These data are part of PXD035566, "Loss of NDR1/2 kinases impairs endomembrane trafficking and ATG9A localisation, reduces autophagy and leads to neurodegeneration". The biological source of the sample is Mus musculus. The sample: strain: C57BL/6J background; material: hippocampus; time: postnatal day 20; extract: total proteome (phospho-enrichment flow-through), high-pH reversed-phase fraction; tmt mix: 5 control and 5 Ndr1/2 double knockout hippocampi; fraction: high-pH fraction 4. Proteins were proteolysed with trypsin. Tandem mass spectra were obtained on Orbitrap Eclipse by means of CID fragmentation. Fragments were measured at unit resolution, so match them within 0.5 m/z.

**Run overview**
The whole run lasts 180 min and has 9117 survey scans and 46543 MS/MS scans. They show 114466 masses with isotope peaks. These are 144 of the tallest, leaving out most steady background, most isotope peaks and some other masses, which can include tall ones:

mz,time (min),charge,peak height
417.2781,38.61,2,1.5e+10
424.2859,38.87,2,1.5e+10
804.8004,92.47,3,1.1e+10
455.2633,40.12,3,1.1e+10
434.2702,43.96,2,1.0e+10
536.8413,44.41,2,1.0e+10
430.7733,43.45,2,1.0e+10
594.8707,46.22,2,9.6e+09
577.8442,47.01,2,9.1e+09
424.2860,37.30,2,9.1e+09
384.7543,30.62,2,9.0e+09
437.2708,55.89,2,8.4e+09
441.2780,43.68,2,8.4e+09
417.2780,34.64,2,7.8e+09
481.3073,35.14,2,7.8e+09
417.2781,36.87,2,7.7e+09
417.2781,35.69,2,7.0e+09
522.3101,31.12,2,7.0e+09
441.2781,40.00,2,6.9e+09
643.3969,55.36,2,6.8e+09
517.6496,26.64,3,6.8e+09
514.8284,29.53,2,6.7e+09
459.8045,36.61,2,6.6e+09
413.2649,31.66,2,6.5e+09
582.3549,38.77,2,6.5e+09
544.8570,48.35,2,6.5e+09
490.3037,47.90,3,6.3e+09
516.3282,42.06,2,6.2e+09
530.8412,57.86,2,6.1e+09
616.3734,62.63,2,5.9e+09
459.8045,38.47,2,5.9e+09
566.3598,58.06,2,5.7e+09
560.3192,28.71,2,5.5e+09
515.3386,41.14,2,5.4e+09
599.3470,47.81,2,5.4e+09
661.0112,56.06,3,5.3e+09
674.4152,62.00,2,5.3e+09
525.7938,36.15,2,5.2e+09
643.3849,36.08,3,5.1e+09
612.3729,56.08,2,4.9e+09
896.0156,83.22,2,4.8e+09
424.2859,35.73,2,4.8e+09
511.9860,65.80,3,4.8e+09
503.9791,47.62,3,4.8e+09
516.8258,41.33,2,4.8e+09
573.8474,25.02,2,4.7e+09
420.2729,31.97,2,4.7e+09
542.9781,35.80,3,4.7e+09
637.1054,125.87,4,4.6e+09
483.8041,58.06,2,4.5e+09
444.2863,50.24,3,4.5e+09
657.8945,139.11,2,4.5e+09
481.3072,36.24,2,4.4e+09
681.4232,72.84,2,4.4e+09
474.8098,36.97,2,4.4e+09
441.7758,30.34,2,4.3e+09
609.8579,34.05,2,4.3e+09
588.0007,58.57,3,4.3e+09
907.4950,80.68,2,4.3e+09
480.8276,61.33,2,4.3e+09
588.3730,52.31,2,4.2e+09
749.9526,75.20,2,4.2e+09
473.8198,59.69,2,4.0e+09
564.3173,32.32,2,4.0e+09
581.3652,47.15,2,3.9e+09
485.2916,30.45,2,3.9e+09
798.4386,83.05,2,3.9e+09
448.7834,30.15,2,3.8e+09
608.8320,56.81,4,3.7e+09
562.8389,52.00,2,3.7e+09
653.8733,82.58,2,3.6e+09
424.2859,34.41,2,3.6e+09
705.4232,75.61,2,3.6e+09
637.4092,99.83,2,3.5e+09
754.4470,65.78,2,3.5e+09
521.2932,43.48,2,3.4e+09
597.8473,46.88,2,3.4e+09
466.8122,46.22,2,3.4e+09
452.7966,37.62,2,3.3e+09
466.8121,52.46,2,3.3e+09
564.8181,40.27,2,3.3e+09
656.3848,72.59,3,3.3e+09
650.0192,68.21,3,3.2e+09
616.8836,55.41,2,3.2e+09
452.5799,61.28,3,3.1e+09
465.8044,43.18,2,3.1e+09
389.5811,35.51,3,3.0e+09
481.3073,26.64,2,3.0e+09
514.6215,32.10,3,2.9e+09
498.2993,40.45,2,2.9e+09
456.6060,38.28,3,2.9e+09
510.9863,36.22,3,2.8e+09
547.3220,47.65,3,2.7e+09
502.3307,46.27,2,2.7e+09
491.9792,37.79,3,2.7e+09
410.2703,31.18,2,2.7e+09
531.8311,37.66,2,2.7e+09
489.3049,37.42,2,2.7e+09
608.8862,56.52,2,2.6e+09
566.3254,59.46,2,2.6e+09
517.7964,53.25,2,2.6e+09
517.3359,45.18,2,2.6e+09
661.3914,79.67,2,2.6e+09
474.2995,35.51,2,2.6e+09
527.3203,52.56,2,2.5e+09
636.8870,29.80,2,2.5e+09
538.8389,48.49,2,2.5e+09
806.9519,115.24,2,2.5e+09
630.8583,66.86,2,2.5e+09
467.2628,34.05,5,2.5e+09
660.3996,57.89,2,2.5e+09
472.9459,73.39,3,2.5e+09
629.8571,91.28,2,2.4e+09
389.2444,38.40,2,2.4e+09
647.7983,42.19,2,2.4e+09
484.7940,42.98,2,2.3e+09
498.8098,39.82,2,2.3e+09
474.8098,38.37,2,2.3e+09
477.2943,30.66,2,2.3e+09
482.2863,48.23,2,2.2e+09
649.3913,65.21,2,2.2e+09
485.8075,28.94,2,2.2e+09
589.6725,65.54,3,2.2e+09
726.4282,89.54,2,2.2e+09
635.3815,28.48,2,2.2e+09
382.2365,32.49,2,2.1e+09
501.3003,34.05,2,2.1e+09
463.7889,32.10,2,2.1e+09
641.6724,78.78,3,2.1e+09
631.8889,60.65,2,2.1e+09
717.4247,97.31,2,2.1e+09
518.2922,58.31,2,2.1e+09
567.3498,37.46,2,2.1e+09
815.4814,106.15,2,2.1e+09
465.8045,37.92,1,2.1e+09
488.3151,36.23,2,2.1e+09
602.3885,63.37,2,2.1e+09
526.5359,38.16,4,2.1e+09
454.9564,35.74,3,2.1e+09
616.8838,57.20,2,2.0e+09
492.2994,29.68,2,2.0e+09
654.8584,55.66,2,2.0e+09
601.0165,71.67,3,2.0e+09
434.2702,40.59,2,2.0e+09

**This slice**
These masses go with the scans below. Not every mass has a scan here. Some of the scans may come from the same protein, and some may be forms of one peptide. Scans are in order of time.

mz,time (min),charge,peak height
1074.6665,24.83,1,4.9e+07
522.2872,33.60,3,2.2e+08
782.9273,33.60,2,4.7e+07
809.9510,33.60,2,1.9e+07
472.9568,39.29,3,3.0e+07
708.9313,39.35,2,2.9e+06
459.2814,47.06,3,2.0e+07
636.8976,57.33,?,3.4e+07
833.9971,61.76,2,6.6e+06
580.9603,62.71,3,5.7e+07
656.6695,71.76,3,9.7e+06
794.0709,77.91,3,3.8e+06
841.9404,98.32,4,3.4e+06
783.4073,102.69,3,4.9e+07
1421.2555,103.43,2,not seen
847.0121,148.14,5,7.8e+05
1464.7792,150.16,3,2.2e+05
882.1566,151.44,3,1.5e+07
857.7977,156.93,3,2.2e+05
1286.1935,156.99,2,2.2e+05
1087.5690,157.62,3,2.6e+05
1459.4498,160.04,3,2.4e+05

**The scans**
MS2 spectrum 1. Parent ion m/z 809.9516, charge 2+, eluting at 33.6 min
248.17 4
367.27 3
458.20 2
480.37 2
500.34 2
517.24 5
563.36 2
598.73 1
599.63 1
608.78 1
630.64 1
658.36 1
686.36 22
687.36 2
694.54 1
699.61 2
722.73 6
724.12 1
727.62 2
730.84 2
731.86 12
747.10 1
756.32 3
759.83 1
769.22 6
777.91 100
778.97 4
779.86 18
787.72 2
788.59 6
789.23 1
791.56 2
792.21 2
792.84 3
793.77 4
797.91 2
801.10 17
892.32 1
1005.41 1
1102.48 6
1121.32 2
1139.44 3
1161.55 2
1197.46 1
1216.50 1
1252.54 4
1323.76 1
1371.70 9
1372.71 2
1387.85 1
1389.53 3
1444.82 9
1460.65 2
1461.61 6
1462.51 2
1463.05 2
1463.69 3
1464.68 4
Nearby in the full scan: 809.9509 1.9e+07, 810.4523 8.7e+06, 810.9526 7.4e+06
Candidate: [TMT6plex]-EM[Oxidation]ANLK[TMT6plex]PEGR
Match probability: 90%
Source protein: Rab3 GTPase-activating protein catalytic subunit (Rab3gap1, Q80UJ7)
Annotated peaks: 458.20: y(4)+ | 801.10: prec-H2O++ | 1444.82: b(9)+

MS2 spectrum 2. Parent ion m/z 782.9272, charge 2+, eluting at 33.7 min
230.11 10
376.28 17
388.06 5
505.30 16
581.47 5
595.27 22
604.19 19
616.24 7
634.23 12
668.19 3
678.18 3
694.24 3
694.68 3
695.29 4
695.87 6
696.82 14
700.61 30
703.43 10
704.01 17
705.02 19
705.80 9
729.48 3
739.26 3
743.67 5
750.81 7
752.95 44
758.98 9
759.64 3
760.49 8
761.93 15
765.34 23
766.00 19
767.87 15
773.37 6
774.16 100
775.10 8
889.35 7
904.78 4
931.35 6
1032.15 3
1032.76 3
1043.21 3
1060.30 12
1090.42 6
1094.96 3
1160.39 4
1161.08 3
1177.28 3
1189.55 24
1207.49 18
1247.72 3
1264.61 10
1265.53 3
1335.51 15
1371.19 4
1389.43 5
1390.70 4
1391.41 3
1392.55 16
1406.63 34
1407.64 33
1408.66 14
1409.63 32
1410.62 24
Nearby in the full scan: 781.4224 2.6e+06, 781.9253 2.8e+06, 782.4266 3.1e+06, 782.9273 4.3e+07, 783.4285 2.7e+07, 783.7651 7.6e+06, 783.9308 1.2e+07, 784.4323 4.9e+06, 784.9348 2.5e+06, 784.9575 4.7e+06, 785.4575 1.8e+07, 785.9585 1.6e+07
Candidate: [TMT6plex]-ASSWNREEK[TMT6plex]
Match probability: 99%
Source protein: Neuronal-specific septin-3 (Septin3, Q9Z1S5)
Annotated peaks: 376.28: y(1)+ | 505.30: y(2)+ | 595.27: b(8)++ | 616.24: y(3)-H2O+ | 634.23: y(3)+ | 773.37: y(4)-NH3+ | 774.16: prec-H2O++ | 931.35: b(6)+ | 1090.42: y(6)+ | 1189.55: b(8)+ | 1247.72: y(8)-NH3+ | 1264.61: y(8)+ | 1265.53: y(8)+ 13C

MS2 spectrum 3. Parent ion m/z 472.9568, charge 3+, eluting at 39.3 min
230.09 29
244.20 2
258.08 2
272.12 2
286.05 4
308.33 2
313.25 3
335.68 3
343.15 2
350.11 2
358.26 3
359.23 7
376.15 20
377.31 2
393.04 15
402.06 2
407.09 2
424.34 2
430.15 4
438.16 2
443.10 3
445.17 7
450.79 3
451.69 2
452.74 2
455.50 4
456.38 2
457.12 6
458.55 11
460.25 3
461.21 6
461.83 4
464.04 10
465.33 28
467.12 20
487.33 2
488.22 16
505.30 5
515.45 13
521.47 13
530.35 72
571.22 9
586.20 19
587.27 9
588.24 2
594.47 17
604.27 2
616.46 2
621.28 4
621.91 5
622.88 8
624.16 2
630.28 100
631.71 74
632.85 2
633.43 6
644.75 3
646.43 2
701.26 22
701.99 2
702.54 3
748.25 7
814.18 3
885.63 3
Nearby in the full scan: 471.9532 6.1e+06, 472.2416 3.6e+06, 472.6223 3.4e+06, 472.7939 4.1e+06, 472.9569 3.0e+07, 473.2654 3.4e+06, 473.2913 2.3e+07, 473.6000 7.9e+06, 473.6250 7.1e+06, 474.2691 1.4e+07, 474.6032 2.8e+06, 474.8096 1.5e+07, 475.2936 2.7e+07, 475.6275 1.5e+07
Candidate: [TMT6plex]-EEVNIARK[TMT6plex]
Match probability: 98%
Source protein: Neuronal-specific septin-3 (Septin3, Q9Z1S5)
Annotated peaks: 376.15: y(1)+ | 377.31: y(1)+ 13C | 460.25: a(2)+ | 465.33: y(6)++ | 467.12: prec-H2O+++ | 488.22: b(2)+ | 515.45: y(2)-NH3+ | 521.47: b(7)++ | 586.20: y(3)-NH3+ | 701.26: b(4)+ | 885.63: b(6)+

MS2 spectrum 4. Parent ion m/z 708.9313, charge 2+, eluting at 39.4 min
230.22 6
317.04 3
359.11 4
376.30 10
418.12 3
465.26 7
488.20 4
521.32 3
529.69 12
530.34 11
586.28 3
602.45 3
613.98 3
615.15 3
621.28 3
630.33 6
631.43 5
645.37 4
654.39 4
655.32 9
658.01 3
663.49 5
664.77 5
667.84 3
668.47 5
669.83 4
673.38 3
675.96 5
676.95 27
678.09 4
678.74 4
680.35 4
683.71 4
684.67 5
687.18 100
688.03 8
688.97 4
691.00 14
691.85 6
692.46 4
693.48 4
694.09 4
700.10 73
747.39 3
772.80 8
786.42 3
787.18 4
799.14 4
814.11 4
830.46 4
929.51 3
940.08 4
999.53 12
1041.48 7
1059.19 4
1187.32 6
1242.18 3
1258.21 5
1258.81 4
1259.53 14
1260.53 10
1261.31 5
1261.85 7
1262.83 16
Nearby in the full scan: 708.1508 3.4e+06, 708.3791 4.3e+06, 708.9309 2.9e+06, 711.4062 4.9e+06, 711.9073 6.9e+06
Candidate: [TMT6plex]-EEVNIARK[TMT6plex]
Match probability: 95%
Source protein: Neuronal-specific septin-3 (Septin3, Q9Z1S5)
Annotated peaks: 376.30: y(1)+ | 488.20: b(2)+ | 529.69: y(7)++ | 673.38: a(4)+ | 700.10: prec-H2O++ | 786.42: a(5)+ | 830.46: y(5)+ | 929.51: y(6)+

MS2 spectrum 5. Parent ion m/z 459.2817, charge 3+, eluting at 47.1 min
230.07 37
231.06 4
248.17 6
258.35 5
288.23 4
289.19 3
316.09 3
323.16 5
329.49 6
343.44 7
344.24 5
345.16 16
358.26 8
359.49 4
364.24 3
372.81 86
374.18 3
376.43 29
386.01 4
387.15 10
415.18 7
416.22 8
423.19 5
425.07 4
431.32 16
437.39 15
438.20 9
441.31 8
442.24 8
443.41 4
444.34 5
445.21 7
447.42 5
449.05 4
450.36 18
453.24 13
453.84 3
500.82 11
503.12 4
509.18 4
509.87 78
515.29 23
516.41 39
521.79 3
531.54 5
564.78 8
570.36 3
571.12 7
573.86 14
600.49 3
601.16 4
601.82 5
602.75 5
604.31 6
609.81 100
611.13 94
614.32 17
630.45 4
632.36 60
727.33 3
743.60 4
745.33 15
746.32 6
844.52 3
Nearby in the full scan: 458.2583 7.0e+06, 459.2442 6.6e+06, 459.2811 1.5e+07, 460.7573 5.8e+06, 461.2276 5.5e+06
Candidate: [TMT6plex]-DASELVRK[TMT6plex]
Match probability: 99%
Source protein: NAD(P)H oxidoreductase RTN4IP1, mitochondrial (Rtn4ip1, Q924D0)
Annotated peaks: 345.16: b(1)+ | 358.26: y(1)-H2O+ | 372.81: y(4)++ | 416.22: b(2)+ | 437.39: y(5)++ | 453.24: prec-H2O+++ | 500.82: b(7)++ | 515.29: y(2)-NH3+ | 516.41: y(7)++ | 614.32: b(4)-H2O+ or y(3)-NH3+ | 632.36: b(4)+ | 727.33: b(5)-H2O+ | 745.33: b(5)+ | 746.32: b(5)+ 13C | 844.52: b(6)+

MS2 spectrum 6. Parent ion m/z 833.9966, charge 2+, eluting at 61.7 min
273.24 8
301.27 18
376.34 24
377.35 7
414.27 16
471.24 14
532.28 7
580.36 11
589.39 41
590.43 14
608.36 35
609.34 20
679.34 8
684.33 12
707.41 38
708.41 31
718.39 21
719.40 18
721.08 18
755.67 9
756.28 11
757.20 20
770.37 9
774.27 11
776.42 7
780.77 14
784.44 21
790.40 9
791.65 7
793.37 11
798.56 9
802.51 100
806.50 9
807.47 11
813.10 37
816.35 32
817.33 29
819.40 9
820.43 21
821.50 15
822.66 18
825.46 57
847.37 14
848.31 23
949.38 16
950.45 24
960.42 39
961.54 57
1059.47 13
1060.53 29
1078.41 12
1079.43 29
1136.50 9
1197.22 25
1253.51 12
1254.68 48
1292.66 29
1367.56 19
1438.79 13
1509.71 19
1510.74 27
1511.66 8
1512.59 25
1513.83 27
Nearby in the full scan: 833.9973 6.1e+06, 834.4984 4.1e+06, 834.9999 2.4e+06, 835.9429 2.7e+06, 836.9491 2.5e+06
Candidate: [TMT6plex]-AIGHVIEEGGVK[TMT6plex]
Match probability: 99%
Source protein: Neuronal-specific septin-3 (Septin3, Q9Z1S5)
Annotated peaks: 273.24: a(1)+ | 301.27: b(1)+ | 376.34: y(1)+ | 377.35: y(1)+ 13C | 414.27: b(2)+ | 471.24: b(3)+ | 532.28: y(3)+ | 580.36: a(4)+ | 589.39: y(4)+ | 608.36: b(4)+ | 679.34: a(5)+ | 707.41: b(5)+ | 718.39: y(5)+ | 802.51: b(6)-H2O+ | 820.43: b(6)+ | 825.46: prec-H2O++ | 847.37: y(6)+ | 960.42: y(7)+ | 1059.47: y(8)+ | 1060.53: b(8)-H2O+

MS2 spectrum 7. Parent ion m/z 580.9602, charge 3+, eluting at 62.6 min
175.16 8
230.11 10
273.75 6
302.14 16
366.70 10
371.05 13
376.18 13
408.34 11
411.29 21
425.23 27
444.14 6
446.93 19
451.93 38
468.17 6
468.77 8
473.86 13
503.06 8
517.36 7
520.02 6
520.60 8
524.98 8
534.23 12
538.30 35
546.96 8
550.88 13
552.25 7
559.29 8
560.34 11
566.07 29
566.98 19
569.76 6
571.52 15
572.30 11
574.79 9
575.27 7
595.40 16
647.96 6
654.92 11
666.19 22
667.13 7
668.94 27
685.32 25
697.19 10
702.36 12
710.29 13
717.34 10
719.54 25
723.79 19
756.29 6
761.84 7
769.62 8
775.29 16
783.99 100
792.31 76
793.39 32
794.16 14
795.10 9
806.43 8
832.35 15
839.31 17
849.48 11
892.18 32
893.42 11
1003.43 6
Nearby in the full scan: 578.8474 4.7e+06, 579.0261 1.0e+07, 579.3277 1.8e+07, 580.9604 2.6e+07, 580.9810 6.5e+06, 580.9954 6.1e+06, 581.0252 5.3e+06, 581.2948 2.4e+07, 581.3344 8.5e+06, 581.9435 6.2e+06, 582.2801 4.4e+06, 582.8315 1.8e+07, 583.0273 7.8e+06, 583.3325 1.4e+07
Candidate: [TMT6plex]-C[Carbamidomethyl]RGVFPENFTER
Match probability: 99%
Source protein: Myc box-dependent-interacting protein 1 (Bin1, O08539)
Annotated peaks: 175.16: y(1)+ | 273.75: b(2)++ | 302.14: b(3)++ | 425.23: b(5)++ | 446.93: y(7)++ | 473.86: b(6)++ | 520.60: y(8)++ | 534.23: y(4)-H2O+ | 538.30: b(7)++ | 552.25: y(4)+ | 569.76: y(9)++ | 595.40: b(8)++ | 666.19: y(5)+ | 667.13: y(5)+ 13C | 668.94: b(9)++ | 685.32: b(4)-NH3+ | 702.36: b(4)+ | 719.54: b(10)++ | 783.99: b(11)++ | 832.35: b(5)-NH3+ | 849.48: b(5)+ | 892.18: y(7)+

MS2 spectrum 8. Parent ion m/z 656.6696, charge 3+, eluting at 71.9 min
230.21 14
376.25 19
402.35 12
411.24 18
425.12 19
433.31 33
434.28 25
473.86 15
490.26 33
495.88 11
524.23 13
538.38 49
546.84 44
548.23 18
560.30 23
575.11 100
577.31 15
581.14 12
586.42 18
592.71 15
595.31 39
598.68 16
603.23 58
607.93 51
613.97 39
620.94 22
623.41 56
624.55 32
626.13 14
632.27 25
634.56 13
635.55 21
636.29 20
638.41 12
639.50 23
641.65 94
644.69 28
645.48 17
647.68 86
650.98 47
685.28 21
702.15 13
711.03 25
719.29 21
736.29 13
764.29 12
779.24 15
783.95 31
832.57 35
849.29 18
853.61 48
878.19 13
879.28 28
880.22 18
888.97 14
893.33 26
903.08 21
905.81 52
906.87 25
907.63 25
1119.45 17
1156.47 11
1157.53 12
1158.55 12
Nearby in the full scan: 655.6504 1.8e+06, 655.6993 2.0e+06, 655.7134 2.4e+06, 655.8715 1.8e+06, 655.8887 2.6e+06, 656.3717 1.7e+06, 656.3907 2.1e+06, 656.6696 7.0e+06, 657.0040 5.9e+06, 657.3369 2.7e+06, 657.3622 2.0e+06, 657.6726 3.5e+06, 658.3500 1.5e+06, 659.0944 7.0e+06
Relative to scan 7, the neutral mass is about 227.13 Da heavier. The peaks in common include scan 7's b(5)+, b(6)++, b(7)++, b(8)++, b(10)++ and b(11)++. Moved by the same mass, divided by the ion's charge: that scan's y(1)+ to 402.35 (y(3)+ here), y(4)+ to 779.24 (y(6)+ here), y(5)+ to 893.33 (y(7)+ here), y(7)+ to 1119.45 (y(9)+ here), y(7)++ to 560.30 (y(9)++ here).
Candidate: [TMT6plex]-C[Carbamidomethyl]RGVFPENFTERVQ
Match probability: 99%
Source protein: Myc box-dependent-interacting protein 1 (Bin1, O08539)
Annotated peaks: 402.35: y(3)+ | 473.86: b(6)++ | 538.38: b(7)++ | 560.30: y(9)++ | 575.11: b(12)+++ or a(3)+ | 586.42: b(8)-H2O++ or b(3)-NH3+ | 595.31: b(8)++ | 603.23: b(3)+ | 632.27: y(5)+ | 650.98: prec-H2O+++ | 685.28: b(4)-NH3+ | 719.29: b(10)++ | 779.24: y(6)+ | 783.95: b(11)++ | 849.29: b(5)+ | 893.33: y(7)+ | 1119.45: y(9)+

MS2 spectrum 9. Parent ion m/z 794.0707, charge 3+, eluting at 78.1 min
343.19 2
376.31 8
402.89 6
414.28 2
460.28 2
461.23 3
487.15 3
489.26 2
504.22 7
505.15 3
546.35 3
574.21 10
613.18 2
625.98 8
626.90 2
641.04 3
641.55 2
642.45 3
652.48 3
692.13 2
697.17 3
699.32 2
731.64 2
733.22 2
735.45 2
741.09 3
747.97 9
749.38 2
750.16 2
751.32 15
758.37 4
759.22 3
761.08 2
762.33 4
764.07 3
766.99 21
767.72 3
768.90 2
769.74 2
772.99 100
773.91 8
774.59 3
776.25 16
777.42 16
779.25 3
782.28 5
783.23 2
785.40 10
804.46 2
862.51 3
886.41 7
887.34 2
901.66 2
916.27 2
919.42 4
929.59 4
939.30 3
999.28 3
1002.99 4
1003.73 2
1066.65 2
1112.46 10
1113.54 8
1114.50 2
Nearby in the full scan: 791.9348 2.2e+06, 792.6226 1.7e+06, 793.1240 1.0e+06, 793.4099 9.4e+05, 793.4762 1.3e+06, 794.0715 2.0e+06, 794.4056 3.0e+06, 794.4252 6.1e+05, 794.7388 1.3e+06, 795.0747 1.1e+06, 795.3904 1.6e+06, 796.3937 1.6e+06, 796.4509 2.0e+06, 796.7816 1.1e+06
Candidate: [TMT6plex]-IAENNDLLW[Oxidation]M[Oxidation]DYHQK[TMT6plex]
Match probability: 75%
Competing matches: something else (25%)
Source protein: Myc box-dependent-interacting protein 1 (Bin1, O08539), if the peptide is right
Annotated peaks: 343.19: b(1)+ | 376.31: y(1)+ | 414.28: b(2)+ | 504.22: y(2)+ | 505.15: y(2)+ 13C | 747.97: y(9)++ | 804.46: y(4)+ | 886.41: b(6)+ | 887.34: b(6)+ 13C | 1002.99: b(14)++ | 1112.46: b(8)+ | 1113.54: b(8)+ 13C

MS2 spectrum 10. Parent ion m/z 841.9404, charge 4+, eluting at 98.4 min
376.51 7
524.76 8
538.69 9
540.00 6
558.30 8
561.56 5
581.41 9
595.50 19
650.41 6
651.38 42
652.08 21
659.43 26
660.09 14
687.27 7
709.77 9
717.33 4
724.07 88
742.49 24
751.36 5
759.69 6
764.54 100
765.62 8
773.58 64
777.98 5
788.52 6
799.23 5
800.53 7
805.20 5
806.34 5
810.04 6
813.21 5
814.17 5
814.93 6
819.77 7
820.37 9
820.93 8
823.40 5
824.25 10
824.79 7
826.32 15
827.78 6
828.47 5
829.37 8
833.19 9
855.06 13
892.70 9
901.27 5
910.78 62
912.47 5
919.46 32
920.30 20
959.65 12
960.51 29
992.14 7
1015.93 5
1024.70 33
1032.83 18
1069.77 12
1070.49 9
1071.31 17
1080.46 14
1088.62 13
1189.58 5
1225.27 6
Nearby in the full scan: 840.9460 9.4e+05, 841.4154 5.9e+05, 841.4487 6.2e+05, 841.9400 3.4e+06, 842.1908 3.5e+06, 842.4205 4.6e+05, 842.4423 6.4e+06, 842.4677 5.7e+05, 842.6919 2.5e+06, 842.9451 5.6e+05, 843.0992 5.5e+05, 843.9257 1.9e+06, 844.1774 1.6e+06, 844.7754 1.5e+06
Candidate: [TMT6plex]-K[TMT6plex]LSEC[Carbamidomethyl]LQEVYEPEWPGRDEANK[TMT6plex]
Match probability: 99%
Source protein: Myc box-dependent-interacting protein 1 (Bin1, O08539)
Annotated peaks: 538.69: b(5)++ | 558.30: y(8)++ | 595.50: b(6)++ | 651.38: y(9)++ | 659.43: b(7)++ | 724.07: b(8)++ | 759.69: a(3)+ | 764.54: y(11)++ | 773.58: b(9)++ | 829.37: y(12)++ | 855.06: b(10)++ | 892.70: b(18)+++ | 910.78: y(13)++ | 919.46: b(11)++ | 1024.70: y(15)++ | 1032.83: b(13)++ | 1088.62: y(16)++ | 1189.58: b(6)+ | 1225.27: y(18)++

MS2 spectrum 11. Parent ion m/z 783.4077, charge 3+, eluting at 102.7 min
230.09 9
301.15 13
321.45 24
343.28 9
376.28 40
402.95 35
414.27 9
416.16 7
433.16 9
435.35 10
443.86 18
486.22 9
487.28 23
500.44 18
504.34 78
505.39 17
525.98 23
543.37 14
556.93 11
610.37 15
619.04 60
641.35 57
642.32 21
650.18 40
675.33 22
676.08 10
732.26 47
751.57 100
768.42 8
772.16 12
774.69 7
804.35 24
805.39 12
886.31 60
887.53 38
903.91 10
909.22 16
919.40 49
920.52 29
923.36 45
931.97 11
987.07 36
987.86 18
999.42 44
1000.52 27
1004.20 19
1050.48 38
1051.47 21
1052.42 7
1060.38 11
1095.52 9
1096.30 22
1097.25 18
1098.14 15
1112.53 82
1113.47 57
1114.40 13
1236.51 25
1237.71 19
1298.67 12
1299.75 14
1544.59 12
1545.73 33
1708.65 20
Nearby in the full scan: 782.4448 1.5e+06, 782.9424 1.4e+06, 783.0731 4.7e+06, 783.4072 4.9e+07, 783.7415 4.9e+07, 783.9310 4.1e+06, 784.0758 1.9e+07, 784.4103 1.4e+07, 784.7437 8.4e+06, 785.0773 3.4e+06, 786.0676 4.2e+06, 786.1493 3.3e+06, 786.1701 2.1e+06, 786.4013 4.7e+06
Candidate: [TMT6plex]-IAENNDLLWMDYHQK[TMT6plex]
Match probability: 99%
Source protein: Myc box-dependent-interacting protein 1 (Bin1, O08539)
Annotated peaks: 343.28: b(1)+ | 376.28: y(1)+ | 402.95: y(4)++ | 414.27: b(2)+ | 443.86: b(6)++ | 486.22: y(2)-H2O+ | 487.28: y(2)-NH3+ | 500.44: b(7)++ | 504.34: y(2)+ | 505.39: y(2)+ 13C | 525.98: y(6)++ | 543.37: b(3)+ | 556.93: b(8)++ | 619.04: y(7)++ | 641.35: y(3)+ | 642.32: y(3)+ 13C | 650.18: b(9)++ | 675.33: y(8)++ | 732.26: y(9)++ | 804.35: y(4)+ | 805.39: y(4)+ 13C | 886.31: b(6)+ | 903.91: y(12)++ | 919.40: y(5)+ | 920.52: y(5)+ 13C | 923.36: b(13)++ | 987.07: b(14)++ | 999.42: b(7)+ | 1000.52: b(7)+ 13C | 1050.48: y(6)+ | 1051.47: y(6)+ 13C | 1095.52: b(8)-NH3+ | 1112.53: b(8)+ | 1113.47: b(8)+ 13C | 1236.51: y(7)+ | 1237.71: y(7)+ 13C | 1298.67: b(9)+ | 1544.59: b(11)+

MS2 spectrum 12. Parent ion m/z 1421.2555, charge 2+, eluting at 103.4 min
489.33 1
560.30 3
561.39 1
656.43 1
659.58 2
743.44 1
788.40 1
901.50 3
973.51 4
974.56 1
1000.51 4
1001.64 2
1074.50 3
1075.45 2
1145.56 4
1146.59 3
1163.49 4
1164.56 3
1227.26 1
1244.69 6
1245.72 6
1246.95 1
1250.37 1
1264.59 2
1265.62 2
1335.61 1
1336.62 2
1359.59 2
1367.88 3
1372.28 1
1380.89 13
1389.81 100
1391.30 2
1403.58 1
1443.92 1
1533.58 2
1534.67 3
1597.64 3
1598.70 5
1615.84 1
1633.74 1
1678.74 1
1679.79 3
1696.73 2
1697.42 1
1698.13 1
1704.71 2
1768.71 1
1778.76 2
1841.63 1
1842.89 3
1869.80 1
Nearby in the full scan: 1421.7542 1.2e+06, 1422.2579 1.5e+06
Candidate: [TMT6plex]-IGQGASGTVYTAM[Oxidation]DVATGQEVAIK[TMT6plex]
Match probability: 99%
Source protein: Serine/threonine-protein kinase PAK 1 (Pak1, O88643)
Annotated peaks: 560.30: y(3)+ | 561.39: y(3)+ 13C | 788.40: y(5)+ | 901.50: b(8)+ | 973.51: y(7)+ | 974.56: y(7)+ 13C | 1000.51: b(9)+ | 1001.64: b(9)+ 13C | 1074.50: y(8)+ | 1075.45: y(8)+ 13C | 1163.49: b(10)+ | 1164.56: b(10)+ 13C | 1244.69: y(10)+ | 1245.72: y(10)+ 13C | 1264.59: b(11)+ | 1265.62: b(11)+ 13C | 1335.61: b(12)+ | 1597.64: b(14)+ | 1679.79: b(15)-NH3+ | 1696.73: b(15)+

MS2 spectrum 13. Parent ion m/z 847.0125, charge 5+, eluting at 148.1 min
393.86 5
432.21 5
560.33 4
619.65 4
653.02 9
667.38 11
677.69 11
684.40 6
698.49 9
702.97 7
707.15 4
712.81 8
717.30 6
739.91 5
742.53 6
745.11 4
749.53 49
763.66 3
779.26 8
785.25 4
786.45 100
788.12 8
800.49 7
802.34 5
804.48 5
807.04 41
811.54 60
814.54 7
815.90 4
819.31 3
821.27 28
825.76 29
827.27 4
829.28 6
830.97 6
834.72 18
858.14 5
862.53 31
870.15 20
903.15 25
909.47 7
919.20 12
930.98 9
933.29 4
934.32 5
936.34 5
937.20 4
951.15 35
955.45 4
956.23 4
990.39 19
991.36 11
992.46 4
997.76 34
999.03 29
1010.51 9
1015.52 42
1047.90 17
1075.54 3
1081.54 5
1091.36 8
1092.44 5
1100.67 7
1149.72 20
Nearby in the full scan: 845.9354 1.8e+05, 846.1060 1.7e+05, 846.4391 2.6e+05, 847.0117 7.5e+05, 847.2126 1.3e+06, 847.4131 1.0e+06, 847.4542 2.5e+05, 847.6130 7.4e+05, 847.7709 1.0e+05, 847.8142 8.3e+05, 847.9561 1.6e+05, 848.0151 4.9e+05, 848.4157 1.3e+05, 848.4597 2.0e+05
Candidate: [TMT6plex]-ERPEISLPSDFEHTIHVGFDAVTGEFTGM[Oxidation]PEQWAR
Match probability: 98%
Source protein: Serine/threonine-protein kinase PAK 1 (Pak1, O88643)
Annotated peaks: 432.21: y(3)+ | 560.33: y(4)+ | 677.69: b(10)++ | 712.81: y(12)++ | 786.45: y(6)+ | 870.15: b(21)+++ | 903.15: b(22)+++ | 933.29: y(7)+ | 990.39: y(8)+ | 991.36: y(8)+ 13C | 1047.90: b(26)+++ | 1091.36: y(9)+ | 1092.44: y(9)+ 13C

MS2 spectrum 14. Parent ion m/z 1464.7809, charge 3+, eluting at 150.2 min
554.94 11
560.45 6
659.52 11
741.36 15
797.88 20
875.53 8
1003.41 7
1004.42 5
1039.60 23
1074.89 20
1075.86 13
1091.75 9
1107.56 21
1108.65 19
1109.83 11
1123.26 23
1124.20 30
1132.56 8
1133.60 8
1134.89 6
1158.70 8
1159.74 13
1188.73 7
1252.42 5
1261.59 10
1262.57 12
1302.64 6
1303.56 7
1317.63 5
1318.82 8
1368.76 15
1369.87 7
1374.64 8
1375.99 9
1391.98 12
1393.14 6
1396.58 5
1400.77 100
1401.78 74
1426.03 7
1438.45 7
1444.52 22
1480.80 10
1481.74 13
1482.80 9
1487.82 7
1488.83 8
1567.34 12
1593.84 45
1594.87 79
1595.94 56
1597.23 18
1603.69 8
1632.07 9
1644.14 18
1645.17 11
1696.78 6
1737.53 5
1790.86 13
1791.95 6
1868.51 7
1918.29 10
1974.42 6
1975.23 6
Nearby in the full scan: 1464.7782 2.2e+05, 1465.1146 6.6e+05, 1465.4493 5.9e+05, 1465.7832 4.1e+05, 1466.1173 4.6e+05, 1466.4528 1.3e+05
Candidate: [TMT6plex]-LTLLHNGEPLYIPVTQEPAPM[Oxidation]TEDLLEEQSEVLAK[TMT6plex]
Match probability: 99%
Source protein: Rab3 GTPase-activating protein catalytic subunit (Rab3gap1, Q80UJ7)
Annotated peaks: 560.45: y(3)+ | 659.52: y(4)+ | 741.36: b(11)++ | 797.88: b(12)++ | 875.53: y(6)+ | 1003.41: y(7)+ | 1004.42: y(7)+ 13C | 1074.89: b(17)++ or y(17)++ | 1107.56: b(8)+ | 1108.65: b(8)+ 13C | 1123.26: y(18)++ or b(18)++ | 1132.56: y(8)+ | 1158.70: b(19)++ | 1261.59: y(9)+ | 1302.64: y(21)++ | 1317.63: b(10)+ | 1374.64: y(10)+ | 1444.52: b(24)-H2O++ | 1480.80: b(11)+ | 1487.82: y(11)+ | 1593.84: b(12)+ | 1594.87: y(26)++ | 1918.29: y(32)++

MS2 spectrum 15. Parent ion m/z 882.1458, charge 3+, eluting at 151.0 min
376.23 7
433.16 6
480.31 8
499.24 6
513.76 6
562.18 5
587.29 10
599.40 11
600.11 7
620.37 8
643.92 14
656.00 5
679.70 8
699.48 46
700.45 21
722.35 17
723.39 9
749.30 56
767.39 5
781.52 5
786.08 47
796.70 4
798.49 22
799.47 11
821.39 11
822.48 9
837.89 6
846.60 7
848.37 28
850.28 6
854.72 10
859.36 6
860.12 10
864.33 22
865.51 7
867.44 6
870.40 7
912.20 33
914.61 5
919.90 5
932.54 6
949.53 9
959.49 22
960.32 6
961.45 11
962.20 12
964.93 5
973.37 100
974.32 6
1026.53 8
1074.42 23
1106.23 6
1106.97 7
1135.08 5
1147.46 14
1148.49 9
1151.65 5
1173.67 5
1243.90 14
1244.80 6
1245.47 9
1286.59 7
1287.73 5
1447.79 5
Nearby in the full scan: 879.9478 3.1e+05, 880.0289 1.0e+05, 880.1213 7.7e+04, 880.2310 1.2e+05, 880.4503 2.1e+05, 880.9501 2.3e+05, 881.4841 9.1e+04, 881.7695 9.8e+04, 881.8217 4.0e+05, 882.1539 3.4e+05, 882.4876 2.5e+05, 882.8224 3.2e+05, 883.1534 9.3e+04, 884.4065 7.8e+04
Candidate: [TMT6plex]-NLDVGANIFIGNLDPEIDEK[TMT6plex]
Match probability: 90%
Source protein: Splicing factor 3B subunit 4 (Sf3b4, Q8QZY9)
Annotated peaks: 376.23: y(1)+ | 480.31: y(6)++ | 587.29: b(9)++ | 620.37: y(3)+ | 643.92: b(10)++ | 781.52: b(6)-H2O+ | 786.08: b(13)++ | 959.49: y(6)+ | 960.32: y(6)+ 13C | 1026.53: b(8)+ | 1074.42: y(7)+ | 1135.08: b(19)++ | 1173.67: b(9)+ | 1286.59: b(10)+ | 1287.73: b(10)+ 13C

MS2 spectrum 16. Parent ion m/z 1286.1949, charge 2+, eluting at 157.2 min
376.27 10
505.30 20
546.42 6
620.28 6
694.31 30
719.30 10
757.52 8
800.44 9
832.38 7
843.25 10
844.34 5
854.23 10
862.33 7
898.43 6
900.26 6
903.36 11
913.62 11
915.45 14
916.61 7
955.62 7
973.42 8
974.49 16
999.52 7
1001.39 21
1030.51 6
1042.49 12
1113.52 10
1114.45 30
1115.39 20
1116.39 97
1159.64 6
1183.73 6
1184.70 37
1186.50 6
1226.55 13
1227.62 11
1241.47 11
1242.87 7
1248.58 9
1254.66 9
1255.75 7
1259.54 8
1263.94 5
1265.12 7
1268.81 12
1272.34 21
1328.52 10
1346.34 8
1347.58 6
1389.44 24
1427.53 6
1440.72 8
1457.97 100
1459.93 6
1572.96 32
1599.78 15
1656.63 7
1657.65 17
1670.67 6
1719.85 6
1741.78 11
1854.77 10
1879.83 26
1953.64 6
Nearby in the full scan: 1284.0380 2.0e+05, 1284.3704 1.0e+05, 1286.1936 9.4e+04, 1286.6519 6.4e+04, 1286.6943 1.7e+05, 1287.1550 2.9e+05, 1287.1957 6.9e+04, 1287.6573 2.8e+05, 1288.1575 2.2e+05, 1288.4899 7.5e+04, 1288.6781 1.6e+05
Candidate: [TMT6plex]-GEGLQEGVDWLQDQIQAVK[TMT6plex]
Match probability: 90%
Source protein: ADP-ribosylation factor-like protein 6 (Arl6, O88848)
Annotated peaks: 376.27: y(1)+ | 546.42: y(3)+ | 843.25: b(6)+ | 844.34: b(6)+ 13C | 898.43: y(6)-NH3+ | 900.26: b(7)+ | 915.45: y(6)+ | 916.61: y(6)+ 13C | 999.52: b(8)+ | 1030.51: y(7)+ | 1114.45: b(9)+ | 1115.39: b(9)+ 13C | 1254.66: y(9)-NH3+ | 1255.75: y(9)-NH3+ 13C | 1440.72: y(10)-NH3+ | 1457.97: y(10)+ | 1572.96: y(11)+ | 1656.63: b(13)+ | 1879.83: b(15)-H2O+

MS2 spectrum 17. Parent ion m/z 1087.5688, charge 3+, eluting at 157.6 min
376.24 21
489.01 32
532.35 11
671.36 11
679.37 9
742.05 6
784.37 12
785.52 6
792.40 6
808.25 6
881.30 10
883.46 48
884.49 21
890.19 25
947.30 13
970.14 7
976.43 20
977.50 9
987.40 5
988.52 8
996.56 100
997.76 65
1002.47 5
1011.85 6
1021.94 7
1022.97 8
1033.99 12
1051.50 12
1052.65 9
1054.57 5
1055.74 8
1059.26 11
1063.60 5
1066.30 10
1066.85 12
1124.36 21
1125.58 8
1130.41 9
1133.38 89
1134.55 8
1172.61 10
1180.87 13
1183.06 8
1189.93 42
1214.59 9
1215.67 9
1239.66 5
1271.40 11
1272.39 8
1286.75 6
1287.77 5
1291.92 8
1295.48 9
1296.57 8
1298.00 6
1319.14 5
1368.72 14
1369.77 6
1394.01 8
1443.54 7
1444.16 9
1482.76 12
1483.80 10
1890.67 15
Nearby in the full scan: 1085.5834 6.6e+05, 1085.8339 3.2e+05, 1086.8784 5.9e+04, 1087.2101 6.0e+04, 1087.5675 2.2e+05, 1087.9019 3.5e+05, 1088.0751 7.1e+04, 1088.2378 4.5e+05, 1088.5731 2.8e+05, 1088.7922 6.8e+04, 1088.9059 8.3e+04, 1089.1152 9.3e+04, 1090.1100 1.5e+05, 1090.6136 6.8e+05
Candidate: [TMT6plex]-AGDVVLVIPFQNPEEQDEGW[Oxidation]LM[Oxidation]GVK[TMT6plex]
Match probability: 75%
Competing matches: something else (25%)
Source protein: Myc box-dependent-interacting protein 1 (Bin1, O08539), if the peptide is right
Annotated peaks: 376.24: y(1)+ | 532.35: y(3)+ | 671.36: b(5)+ | 679.37: y(4)+ | 742.05: b(12)++ | 784.37: b(6)+ | 785.52: b(6)+ 13C | 792.40: y(5)+ | 881.30: y(13)-NH3++ or y(13)-H2O++ | 883.46: b(7)+ | 884.49: b(7)+ 13C | 890.19: y(13)++ | 947.30: y(14)++ | 976.43: y(6)-H2O+ | 996.56: b(8)+ | 1051.50: y(7)+ | 1052.65: y(7)+ 13C | 1133.38: y(17)++ | 1189.93: y(18)++ | 1286.75: y(20)-H2O++ | 1295.48: y(9)+ or y(20)++ | 1368.72: b(11)+ | 1369.77: b(11)+ 13C | 1482.76: b(12)+ | 1483.80: b(12)+ 13C

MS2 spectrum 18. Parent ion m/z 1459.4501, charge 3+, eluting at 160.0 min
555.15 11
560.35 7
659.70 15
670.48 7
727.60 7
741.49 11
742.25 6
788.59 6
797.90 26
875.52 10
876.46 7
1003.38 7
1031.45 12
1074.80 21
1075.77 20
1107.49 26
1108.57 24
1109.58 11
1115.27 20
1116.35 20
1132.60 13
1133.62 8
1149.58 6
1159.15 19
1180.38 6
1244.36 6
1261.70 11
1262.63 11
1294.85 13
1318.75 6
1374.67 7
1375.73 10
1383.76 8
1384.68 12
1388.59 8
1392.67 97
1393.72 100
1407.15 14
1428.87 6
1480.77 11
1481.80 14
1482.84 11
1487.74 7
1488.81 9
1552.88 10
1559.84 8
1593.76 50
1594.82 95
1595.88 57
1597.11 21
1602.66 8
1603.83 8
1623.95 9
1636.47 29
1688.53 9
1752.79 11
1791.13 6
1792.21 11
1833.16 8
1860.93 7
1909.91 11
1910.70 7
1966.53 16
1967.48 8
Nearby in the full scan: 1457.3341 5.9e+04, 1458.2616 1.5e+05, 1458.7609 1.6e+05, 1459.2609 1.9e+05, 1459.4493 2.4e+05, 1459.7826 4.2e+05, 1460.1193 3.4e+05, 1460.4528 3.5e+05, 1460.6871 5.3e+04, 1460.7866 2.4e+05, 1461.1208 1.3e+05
Against scan 14, the neutral mass is about 15.99 Da lighter. The peaks in common include that scan's b(12)++, y(3)+, y(6)+, y(7)+, y(8)+, y(9)+, y(10)+ and y(11)+.
Candidate: [TMT6plex]-LTLLHNGEPLYIPVTQEPAPMTEDLLEEQSEVLAK[TMT6plex]
Match probability: 99%
Source protein: Rab3 GTPase-activating protein catalytic subunit (Rab3gap1, Q80UJ7)
Annotated peaks: 560.35: y(3)+ | 659.70: b(10)++ or y(4)+ | 670.48: b(4)+ | 788.59: y(5)+ | 797.90: b(12)++ | 875.52: y(6)+ | 876.46: y(6)+ 13C | 1003.38: y(7)+ | 1074.80: b(17)++ | 1107.49: b(8)+ | 1115.27: y(18)++ | 1132.60: y(8)+ | 1133.62: y(8)+ 13C | 1149.58: b(19)-H2O++ | 1261.70: y(9)+ | 1374.67: y(10)+ | 1392.67: y(23)++ | 1480.77: b(11)+ | 1487.74: y(11)+ | 1593.76: b(12)+ | 1602.66: y(12)+ | 1603.83: y(12)+ 13C

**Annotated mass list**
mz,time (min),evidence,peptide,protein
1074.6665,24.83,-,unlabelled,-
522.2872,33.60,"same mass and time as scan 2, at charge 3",[TMT6plex]-ASSWNREEK[TMT6plex],Septin3
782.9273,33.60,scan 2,[TMT6plex]-ASSWNREEK[TMT6plex],Septin3
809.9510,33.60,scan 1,[TMT6plex]-EM[Oxidation]ANLK[TMT6plex]PEGR,Rab3gap1
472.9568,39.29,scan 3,[TMT6plex]-EEVNIARK[TMT6plex],Septin3
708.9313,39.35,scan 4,[TMT6plex]-EEVNIARK[TMT6plex],Septin3
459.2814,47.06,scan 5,[TMT6plex]-DASELVRK[TMT6plex],Rtn4ip1
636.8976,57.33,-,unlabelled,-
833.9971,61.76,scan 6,[TMT6plex]-AIGHVIEEGGVK[TMT6plex],Septin3
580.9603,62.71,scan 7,[TMT6plex]-C[Carbamidomethyl]RGVFPENFTER,Bin1
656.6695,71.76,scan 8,[TMT6plex]-C[Carbamidomethyl]RGVFPENFTERVQ,Bin1
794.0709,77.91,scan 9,[TMT6plex]-IAENNDLLW[Oxidation]M[Oxidation]DYHQK[TMT6plex] (uncertain),"Bin1, if the peptide is right"
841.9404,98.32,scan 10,[TMT6plex]-K[TMT6plex]LSEC[Carbamidomethyl]LQEVYEPEWPGRDEANK[TMT6plex],Bin1
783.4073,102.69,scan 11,[TMT6plex]-IAENNDLLWMDYHQK[TMT6plex],Bin1
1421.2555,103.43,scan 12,[TMT6plex]-IGQGASGTVYTAM[Oxidation]DVATGQEVAIK[TMT6plex],Pak1
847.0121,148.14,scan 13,[TMT6plex]-ERPEISLPSDFEHTIHVGFDAVTGEFTGM[Oxidation]PEQWAR,Pak1
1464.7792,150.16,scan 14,[TMT6plex]-LTLLHNGEPLYIPVTQEPAPM[Oxidation]TEDLLEEQSEVLAK[TMT6plex],Rab3gap1
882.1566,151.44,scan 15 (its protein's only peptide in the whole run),[TMT6plex]-NLDVGANIFIGNLDPEIDEK[TMT6plex],Sf3b4 (rests on one peptide)
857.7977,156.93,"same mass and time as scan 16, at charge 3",[TMT6plex]-GEGLQEGVDWLQDQIQAVK[TMT6plex],Arl6
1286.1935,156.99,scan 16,[TMT6plex]-GEGLQEGVDWLQDQIQAVK[TMT6plex],Arl6
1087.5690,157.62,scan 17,[TMT6plex]-AGDVVLVIPFQNPEEQDEGW[Oxidation]LM[Oxidation]GVK[TMT6plex] (uncertain),"Bin1, if the peptide is right"
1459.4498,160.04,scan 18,[TMT6plex]-LTLLHNGEPLYIPVTQEPAPMTEDLLEEQSEVLAK[TMT6plex],Rab3gap1

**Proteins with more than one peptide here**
- Scans 1, 14 and 18: 2 peptides of Rab3 GTPase-activating protein catalytic subunit (Rab3gap1, Q80UJ7). These scans cover residues 610-619 and 626-660 of its 981 residues.
- Scans 2, 3, 4 and 6: 3 peptides of Neuronal-specific septin-3 (Septin3, Q9Z1S5). These scans cover residues 90-98, 107-118 and 156-163 of its 350 residues.
- Scans 7, 8, 10 and 11: 4 peptides of Myc box-dependent-interacting protein 1 (Bin1, O08539). These scans cover residues 81-117 and 575-588 of its 588 residues. Scans 9 and 17 may belong here too.
- Scans 12 and 13: 2 peptides of Serine/threonine-protein kinase PAK 1 (Pak1, O88643). These scans cover residues 71-105 and 276-299 of its 545 residues.